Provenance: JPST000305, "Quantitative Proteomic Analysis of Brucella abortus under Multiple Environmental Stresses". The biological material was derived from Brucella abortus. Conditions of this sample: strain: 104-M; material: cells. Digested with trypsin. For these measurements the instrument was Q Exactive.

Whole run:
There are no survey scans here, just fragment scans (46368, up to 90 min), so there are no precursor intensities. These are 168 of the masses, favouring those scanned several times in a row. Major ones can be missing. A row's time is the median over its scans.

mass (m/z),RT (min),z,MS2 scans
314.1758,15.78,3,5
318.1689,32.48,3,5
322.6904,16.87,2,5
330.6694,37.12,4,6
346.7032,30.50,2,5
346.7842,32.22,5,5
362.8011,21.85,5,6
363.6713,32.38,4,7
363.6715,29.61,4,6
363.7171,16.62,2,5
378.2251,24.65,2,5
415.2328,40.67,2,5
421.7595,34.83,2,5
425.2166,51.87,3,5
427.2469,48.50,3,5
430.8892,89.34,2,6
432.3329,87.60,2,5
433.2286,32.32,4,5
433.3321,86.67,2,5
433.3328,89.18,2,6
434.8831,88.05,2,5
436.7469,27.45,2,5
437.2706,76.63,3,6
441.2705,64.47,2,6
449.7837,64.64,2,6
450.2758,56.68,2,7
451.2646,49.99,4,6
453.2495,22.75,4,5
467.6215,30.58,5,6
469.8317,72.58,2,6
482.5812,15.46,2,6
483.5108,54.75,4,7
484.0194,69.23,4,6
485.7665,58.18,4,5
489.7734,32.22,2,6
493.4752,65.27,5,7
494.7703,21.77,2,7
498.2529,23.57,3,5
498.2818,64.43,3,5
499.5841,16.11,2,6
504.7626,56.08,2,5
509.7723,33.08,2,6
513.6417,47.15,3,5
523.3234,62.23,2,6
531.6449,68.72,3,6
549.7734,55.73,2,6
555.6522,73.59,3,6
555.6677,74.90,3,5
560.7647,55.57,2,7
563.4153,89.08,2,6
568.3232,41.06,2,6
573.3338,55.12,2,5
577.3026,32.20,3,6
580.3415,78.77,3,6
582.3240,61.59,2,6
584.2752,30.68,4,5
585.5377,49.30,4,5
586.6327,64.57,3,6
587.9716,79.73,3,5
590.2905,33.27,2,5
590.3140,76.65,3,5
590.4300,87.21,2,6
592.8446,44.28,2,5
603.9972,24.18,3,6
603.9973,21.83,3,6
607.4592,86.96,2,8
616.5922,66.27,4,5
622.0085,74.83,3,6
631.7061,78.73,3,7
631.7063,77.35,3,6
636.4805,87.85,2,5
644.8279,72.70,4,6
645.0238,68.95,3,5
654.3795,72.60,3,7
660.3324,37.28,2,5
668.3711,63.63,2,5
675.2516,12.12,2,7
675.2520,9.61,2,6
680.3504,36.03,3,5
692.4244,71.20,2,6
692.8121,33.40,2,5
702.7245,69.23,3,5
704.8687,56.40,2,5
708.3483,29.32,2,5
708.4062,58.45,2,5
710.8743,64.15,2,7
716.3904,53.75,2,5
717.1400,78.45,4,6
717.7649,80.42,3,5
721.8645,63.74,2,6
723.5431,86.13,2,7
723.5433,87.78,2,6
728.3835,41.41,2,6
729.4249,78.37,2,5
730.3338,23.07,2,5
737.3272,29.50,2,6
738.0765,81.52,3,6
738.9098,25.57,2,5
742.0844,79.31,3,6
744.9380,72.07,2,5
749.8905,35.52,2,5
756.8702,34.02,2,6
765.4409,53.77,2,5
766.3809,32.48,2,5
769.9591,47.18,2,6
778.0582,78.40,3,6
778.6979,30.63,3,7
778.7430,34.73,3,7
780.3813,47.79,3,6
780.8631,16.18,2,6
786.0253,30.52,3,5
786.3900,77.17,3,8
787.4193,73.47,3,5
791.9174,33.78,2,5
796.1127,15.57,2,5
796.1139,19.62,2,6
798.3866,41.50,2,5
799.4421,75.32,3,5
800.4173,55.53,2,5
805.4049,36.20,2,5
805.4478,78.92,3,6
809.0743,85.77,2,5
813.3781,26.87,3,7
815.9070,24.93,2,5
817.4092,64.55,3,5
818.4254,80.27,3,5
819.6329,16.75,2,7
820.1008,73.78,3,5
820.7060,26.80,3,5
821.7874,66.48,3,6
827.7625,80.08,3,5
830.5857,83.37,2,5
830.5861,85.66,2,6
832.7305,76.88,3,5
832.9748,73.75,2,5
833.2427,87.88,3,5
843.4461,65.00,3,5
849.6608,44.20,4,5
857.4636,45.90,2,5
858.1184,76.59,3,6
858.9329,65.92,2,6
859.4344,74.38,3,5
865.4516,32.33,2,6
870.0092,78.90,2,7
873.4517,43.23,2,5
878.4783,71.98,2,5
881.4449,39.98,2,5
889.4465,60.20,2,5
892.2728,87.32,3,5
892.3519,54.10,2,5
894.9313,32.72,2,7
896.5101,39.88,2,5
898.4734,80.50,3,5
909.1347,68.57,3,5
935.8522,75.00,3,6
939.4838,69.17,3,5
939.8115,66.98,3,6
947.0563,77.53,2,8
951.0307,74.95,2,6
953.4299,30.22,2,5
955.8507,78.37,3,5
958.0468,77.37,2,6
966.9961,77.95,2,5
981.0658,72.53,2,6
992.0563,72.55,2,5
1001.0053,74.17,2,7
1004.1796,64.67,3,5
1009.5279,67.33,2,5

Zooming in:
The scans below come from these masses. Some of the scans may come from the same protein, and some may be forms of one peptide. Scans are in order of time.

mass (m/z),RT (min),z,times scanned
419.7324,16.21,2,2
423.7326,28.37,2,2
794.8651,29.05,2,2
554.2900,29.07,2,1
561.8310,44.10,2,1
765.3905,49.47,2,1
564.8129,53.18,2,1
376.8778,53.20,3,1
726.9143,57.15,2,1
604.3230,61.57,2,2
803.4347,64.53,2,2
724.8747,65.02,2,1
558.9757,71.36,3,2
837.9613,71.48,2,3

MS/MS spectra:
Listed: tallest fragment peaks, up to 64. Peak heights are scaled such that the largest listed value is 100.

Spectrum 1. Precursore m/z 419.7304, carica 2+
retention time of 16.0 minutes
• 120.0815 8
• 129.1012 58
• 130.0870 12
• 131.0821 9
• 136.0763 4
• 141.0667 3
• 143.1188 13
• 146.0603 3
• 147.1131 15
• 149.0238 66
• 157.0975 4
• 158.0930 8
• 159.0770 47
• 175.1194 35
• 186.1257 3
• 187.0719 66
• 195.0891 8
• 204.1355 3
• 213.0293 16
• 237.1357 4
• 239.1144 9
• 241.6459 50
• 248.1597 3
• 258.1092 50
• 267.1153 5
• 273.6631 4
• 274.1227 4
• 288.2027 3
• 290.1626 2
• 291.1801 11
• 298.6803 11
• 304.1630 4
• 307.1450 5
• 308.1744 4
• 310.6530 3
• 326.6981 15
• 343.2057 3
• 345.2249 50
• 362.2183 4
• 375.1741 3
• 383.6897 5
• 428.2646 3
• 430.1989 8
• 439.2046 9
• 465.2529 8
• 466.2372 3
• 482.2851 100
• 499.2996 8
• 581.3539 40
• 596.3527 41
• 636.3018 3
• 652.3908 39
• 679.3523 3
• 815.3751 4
Assigned peaks:
m/z 175.1194: y1
m/z 288.2027: y2
m/z 345.2249: y3
m/z 482.2851: y4
m/z 241.6459: y4^2+
m/z 581.3539: y5
m/z 291.1801: y5^2+
m/z 652.3908: y6
m/z 326.6981: y6^2+
m/z 362.2183: y7^2+
m/z 187.0719: b2
m/z 258.1092: b3
m/z 158.0930: y1-NH3
m/z 159.0770: a2
m/z 195.0891: int HG
m/z 237.1357: int VH
m/z 308.1744: int AVH
Sequences that fit:
1. DAAVHGIR, almost certain

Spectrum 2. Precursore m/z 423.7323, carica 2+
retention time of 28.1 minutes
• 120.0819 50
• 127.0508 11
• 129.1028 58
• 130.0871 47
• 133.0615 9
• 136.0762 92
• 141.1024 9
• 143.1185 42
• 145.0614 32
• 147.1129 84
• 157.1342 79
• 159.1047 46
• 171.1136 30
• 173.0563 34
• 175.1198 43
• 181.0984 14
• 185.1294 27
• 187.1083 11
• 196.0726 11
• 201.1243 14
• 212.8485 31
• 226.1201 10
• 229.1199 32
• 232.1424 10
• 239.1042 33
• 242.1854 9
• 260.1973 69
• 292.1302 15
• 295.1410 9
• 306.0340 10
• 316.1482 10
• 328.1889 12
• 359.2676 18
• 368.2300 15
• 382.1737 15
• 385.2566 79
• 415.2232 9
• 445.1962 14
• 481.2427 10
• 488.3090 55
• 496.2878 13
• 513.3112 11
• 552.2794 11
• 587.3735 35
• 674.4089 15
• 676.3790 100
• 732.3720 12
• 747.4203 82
Assigned peaks:
m/z 147.1129: y1
m/z 260.1973: y2
m/z 359.2676: y3
m/z 488.3090: y4
m/z 587.3735: y5
m/z 674.4089: y6
m/z 173.0563: b2
m/z 129.1028: y1-H2O
m/z 130.0871: y1-NH3
m/z 242.1854: y2-H2O
m/z 145.0614: a2
m/z 415.2232: precursor-NH3^2+
m/z 316.1482: int SVE
m/z 328.1889: int VEV
Sequences that fit:
1. DGSVEVLK, almost certain

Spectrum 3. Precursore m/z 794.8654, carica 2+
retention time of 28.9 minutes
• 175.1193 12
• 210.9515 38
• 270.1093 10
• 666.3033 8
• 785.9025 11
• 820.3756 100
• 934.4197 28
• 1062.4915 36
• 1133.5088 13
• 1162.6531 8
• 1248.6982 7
Assigned peaks:
m/z 175.1193: y1
m/z 666.3033: y5
m/z 820.3756: y7
m/z 934.4197: y8
m/z 1062.4915: y10
m/z 1133.5088: y11
m/z 270.1093: int GPD
Sequences that fit:
1. VGPDSAGANPGPAC[Carbamidomethyl]YR, highly likely

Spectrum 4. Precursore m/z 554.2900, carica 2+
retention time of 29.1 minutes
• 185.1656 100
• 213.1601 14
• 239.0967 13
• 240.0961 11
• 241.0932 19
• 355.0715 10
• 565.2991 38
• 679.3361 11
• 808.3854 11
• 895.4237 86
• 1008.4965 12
Assigned peaks:
m/z 565.2991: y5
m/z 679.3361: y6
m/z 808.3854: y7
m/z 895.4237: y8
m/z 1008.4965: y9
m/z 213.1601: b2
m/z 185.1656: a2
Sequences that fit:
1. VLSENPSAYK, almost certain

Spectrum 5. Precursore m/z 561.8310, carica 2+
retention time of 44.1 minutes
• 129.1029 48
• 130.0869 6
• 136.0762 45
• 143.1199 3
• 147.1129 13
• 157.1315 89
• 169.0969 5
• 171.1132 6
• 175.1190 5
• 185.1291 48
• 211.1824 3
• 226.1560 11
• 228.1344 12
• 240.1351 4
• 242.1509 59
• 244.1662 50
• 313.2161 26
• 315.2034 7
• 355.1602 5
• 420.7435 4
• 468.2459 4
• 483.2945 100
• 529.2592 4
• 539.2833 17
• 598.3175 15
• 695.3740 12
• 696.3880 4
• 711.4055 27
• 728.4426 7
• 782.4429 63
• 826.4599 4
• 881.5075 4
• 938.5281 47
Assigned peaks:
m/z 147.1129: y1
m/z 244.1662: y2
m/z 315.2034: y3
m/z 483.2945: y5
m/z 598.3175: y6
m/z 711.4055: y7
m/z 782.4429: y8
m/z 881.5075: y9
m/z 938.5281: y10
m/z 185.1291: b2
m/z 242.1509: b3
m/z 129.1029: y1-H2O
m/z 130.0869: y1-NH3
m/z 226.1560: y2-H2O
m/z 157.1315: a2
m/z 143.1199: int LG-CO
m/z 169.0969: int PA
m/z 171.1132: int LG
m/z 228.1344: int GVA
m/z 240.1351: int PAA
m/z 355.1602: int DPAA
Sequences that fit:
1. ALGVALDPAAPK, almost certain

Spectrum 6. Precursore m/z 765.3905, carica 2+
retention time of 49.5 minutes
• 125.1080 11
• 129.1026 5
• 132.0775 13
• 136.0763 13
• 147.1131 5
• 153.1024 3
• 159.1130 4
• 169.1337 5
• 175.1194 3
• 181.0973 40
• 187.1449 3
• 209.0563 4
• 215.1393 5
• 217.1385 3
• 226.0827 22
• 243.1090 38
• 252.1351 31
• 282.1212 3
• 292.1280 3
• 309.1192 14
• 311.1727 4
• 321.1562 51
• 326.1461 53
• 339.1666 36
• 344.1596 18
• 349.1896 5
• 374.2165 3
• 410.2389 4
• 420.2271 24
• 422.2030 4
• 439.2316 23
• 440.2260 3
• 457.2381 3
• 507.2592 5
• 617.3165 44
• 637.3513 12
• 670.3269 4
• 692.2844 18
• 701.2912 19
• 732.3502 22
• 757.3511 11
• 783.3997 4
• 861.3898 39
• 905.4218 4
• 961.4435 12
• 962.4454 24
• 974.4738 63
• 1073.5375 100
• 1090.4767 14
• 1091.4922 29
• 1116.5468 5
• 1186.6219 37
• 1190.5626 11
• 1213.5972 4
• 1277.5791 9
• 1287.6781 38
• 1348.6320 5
Assigned peaks:
m/z 175.1194: y1
m/z 374.2165: y3
m/z 617.3165: y5
m/z 732.3502: y6
m/z 861.3898: y7
m/z 974.4738: y8
m/z 1073.5375: y9
m/z 1186.6219: y10
m/z 1287.6781: y11
m/z 243.1090: b2
m/z 344.1596: b3
m/z 457.2381: b4
m/z 226.0827: b2-NH3
m/z 326.1461: b3-H2O
m/z 439.2316: b4-H2O
m/z 187.1449: int TI-CO
m/z 215.1393: int TI
Sequences that fit:
1. NQTIVIEDGWQAR, almost certain

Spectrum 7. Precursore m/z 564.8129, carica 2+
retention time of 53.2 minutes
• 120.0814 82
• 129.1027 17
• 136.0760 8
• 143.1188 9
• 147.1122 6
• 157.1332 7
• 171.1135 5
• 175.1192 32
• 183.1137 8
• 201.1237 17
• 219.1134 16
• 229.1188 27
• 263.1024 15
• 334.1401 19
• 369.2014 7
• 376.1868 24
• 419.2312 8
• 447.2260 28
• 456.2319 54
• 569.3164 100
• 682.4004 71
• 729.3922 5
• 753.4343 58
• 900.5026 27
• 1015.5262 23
Assigned peaks:
m/z 175.1192: y1
m/z 369.2014: y3
m/z 456.2319: y4
m/z 569.3164: y5
m/z 682.4004: y6
m/z 753.4343: y7
m/z 900.5026: y8
m/z 1015.5262: y9
m/z 229.1188: b2
m/z 376.1868: b3
m/z 447.2260: b4
m/z 201.1237: a2
m/z 419.2312: a4
m/z 219.1134: int FA
m/z 263.1024: int DF
m/z 334.1401: int DFA
m/z 120.0814: immonium F
Sequences that fit:
1. LDFAILSGHR, almost certain

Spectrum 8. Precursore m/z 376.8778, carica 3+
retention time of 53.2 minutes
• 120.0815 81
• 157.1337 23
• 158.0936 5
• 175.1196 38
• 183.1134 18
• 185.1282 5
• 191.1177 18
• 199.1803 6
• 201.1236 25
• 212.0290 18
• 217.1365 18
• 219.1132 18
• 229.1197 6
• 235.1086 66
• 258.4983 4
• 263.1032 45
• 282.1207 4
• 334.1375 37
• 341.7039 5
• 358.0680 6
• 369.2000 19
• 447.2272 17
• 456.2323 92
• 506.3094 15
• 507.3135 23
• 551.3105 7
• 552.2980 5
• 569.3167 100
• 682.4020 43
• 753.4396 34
Same neutral mass as scan 7, at another charge and at about the same time. The peaks in common include that scan's b2, b4, y1, y3, y4, y5, y6 and y7.
Assigned peaks:
m/z 175.1196: y1
m/z 369.2000: y3
m/z 456.2323: y4
m/z 569.3167: y5
m/z 682.4020: y6
m/z 341.7039: y6^2+
m/z 753.4396: y7
m/z 229.1197: b2
m/z 447.2272: b4
m/z 158.0936: y1-NH3
m/z 551.3105: y5-H2O
m/z 201.1236: a2
m/z 157.1337: int AI-CO
m/z 185.1282: int AI
m/z 191.1177: int FA-CO
m/z 219.1132: int FA
m/z 235.1086: int DF-CO
m/z 263.1032: int DF
m/z 282.1207: int SGH
m/z 120.0815: immonium F
Sequences that fit:
1. LDFAILSGHR, almost certain

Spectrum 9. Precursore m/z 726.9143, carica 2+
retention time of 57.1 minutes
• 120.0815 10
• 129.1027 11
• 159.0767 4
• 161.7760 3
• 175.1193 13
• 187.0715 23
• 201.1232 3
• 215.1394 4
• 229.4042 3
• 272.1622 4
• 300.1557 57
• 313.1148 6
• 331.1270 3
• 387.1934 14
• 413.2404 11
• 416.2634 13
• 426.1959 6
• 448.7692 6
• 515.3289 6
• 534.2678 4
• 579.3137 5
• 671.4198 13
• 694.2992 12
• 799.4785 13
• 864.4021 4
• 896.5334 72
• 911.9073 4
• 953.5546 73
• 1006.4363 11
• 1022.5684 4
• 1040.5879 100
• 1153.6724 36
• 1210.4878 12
Assigned peaks:
m/z 175.1193: y1
m/z 416.2634: y4
m/z 515.3289: y5
m/z 671.4198: y7
m/z 799.4785: y9
m/z 896.5334: y10
m/z 448.7692: y10^2+
m/z 953.5546: y11
m/z 1040.5879: y12
m/z 1153.6724: y13
m/z 187.0715: b2
m/z 300.1557: b3
m/z 413.2404: b4
m/z 1022.5684: y12-H2O
m/z 159.0767: a2
m/z 272.1622: a3
m/z 201.1232: int LS
Sequences that fit:
1. DAILSGPAGGVVGLAR, almost certain

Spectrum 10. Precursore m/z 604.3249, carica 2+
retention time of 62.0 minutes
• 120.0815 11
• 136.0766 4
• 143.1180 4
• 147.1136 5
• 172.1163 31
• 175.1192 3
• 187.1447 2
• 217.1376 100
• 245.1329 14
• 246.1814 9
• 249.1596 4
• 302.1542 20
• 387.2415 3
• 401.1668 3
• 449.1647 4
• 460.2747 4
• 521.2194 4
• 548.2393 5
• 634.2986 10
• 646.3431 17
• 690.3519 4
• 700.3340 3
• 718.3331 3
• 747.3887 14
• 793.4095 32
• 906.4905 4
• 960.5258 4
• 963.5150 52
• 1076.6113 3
Assigned peaks:
m/z 147.1136: y1
m/z 246.1814: y2
m/z 460.2747: y4
m/z 646.3431: y6
m/z 793.4095: y7
m/z 906.4905: y8
m/z 963.5150: y9
m/z 1076.6113: y10
m/z 245.1329: b2
m/z 302.1542: b3
m/z 217.1376: a2
m/z 401.1668: int GEDV
m/z 449.1647: int FGED
m/z 120.0815: immonium F
Sequences that fit:
1. MIGLFGEDVVK, almost certain

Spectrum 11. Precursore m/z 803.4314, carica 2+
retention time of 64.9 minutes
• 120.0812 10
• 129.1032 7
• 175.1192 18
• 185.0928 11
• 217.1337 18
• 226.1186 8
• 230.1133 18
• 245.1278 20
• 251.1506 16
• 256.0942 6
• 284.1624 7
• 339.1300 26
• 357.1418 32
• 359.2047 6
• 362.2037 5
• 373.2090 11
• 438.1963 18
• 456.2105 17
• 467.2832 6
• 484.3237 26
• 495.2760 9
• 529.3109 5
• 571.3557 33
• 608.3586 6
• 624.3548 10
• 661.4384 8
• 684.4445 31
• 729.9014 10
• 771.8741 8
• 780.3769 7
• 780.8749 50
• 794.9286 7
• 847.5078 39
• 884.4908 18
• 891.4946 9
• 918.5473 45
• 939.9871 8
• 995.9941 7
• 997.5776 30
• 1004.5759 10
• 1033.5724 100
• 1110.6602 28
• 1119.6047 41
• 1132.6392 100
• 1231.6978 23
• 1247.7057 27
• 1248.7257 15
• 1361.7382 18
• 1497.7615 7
Assigned peaks:
m/z 175.1192: y1
m/z 484.3237: y4
m/z 571.3557: y5
m/z 684.4445: y6
m/z 847.5078: y7
m/z 918.5473: y8
m/z 1033.5724: y9
m/z 1132.6392: y10
m/z 1231.6978: y11
m/z 256.0942: b3-H2O
m/z 357.1418: b4-H2O
m/z 456.2105: b5-H2O
m/z 794.9286: precursor-NH3^2+
m/z 185.0928: int SP
m/z 284.1624: int SPV
Sequences that fit:
1. GDTTVVDAYLSPVLR, almost certain

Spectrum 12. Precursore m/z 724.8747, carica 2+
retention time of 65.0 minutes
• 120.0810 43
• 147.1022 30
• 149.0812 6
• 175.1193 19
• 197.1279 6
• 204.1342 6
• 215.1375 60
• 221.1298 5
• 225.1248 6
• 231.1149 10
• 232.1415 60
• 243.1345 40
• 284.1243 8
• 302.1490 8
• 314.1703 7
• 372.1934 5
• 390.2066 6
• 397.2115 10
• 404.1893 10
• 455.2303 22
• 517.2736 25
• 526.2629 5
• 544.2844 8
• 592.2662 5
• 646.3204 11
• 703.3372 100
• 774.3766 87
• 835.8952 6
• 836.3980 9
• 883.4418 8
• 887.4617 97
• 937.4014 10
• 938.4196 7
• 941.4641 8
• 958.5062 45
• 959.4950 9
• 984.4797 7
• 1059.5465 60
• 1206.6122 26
Assigned peaks:
m/z 175.1193: y1
m/z 232.1415: y2
m/z 404.1893: y4
m/z 517.2736: y5
m/z 646.3204: y6
m/z 703.3372: y7
m/z 774.3766: y8
m/z 887.4617: y9
m/z 958.5062: y10
m/z 1059.5465: y11
m/z 1206.6122: y12
m/z 243.1345: b2
m/z 390.2066: b3
m/z 941.4641: y10-NH3
m/z 225.1248: b2-H2O
m/z 372.1934: b3-H2O
m/z 544.2844: b5-H2O
m/z 215.1375: a2
m/z 120.0810: immonium F
Sequences that fit:
1. ELFTALAGEIGDGR, almost certain

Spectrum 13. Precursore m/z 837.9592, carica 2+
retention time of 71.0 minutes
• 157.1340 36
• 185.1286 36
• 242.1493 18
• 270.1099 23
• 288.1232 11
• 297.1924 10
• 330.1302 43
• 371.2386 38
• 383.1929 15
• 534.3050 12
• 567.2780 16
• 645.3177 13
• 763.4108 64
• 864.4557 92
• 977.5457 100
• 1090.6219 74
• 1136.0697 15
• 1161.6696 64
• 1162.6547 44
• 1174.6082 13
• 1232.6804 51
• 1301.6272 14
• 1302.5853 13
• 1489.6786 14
Assigned peaks:
m/z 371.2386: y3
m/z 534.3050: y4
m/z 763.4108: y7
m/z 864.4557: y8
m/z 977.5457: y9
m/z 1090.6219: y10
m/z 1161.6696: y11
m/z 1232.6804: y12
m/z 330.1302: b3
m/z 567.2780: b6-H2O
m/z 157.1340: int AL-CO
m/z 185.1286: int AL
Sequences that fit:
1. EEALAALLTGATYPVR, almost certain

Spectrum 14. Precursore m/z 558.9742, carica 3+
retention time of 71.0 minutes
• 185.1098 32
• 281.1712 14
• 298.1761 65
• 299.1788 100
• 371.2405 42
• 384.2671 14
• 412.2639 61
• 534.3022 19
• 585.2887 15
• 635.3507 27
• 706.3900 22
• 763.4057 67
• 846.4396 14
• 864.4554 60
Same neutral mass as scan 13, in a different charge state and at about the same time. The peaks in common include scan 13's y3, y4, y7 and y8.
Assigned peaks:
m/z 371.2405: y3
m/z 534.3022: y4
m/z 635.3507: y5
m/z 706.3900: y6
m/z 763.4057: y7
m/z 864.4554: y8
m/z 585.2887: b6
m/z 846.4396: y8-H2O
Sequences that fit:
1. EEALAALLTGATYPVR, highly likely

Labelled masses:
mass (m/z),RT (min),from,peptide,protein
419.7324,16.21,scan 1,DAAVHGIR,Hydantoinase/oxoprolinase family protein (Q578G9)
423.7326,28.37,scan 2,DGSVEVLK,Hydantoinase/oxoprolinase family protein (Q578G9)
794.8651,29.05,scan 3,VGPDSAGANPGPAC[Carbamidomethyl]YR,Hydantoinase/oxoprolinase family protein (Q578G9)
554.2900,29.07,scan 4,VLSENPSAYK,Hydantoinase/oxoprolinase family protein (Q578G9)
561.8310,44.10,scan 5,ALGVALDPAAPK,Hydantoinase/oxoprolinase family protein (Q578G9)
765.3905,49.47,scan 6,NQTIVIEDGWQAR,Hydantoinase/oxoprolinase family protein (Q578G9)
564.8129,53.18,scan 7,LDFAILSGHR,Hydantoinase/oxoprolinase family protein (Q578G9)
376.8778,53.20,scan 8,LDFAILSGHR,Hydantoinase/oxoprolinase family protein (Q578G9)
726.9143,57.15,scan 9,DAILSGPAGGVVGLAR,Hydantoinase/oxoprolinase family protein (Q578G9)
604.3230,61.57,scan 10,MIGLFGEDVVK,Hydantoinase/oxoprolinase family protein (Q578G9)
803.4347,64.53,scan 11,GDTTVVDAYLSPVLR,Hydantoinase/oxoprolinase family protein (Q578G9)
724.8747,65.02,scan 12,ELFTALAGEIGDGR,Hydantoinase/oxoprolinase family protein (Q578G9)
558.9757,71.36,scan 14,EEALAALLTGATYPVR,Hydantoinase/oxoprolinase family protein (Q578G9)
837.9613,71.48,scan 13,EEALAALLTGATYPVR,Hydantoinase/oxoprolinase family protein (Q578G9)

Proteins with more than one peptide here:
- Scans 1, 2, 3, 4, 5, 6, 7, 8, 9, 10, 11, 12, 13 and 14: 12 peptides of Hydantoinase/oxoprolinase family protein (BruAb2_0548, Q578G9). These scans cover residues 32-49, 206-220, 258-273, 342-357, 398-411, 497-508, 658-670, 855-870, 896-906, 1136-1145 and 1169-1176 of its 1203 residues.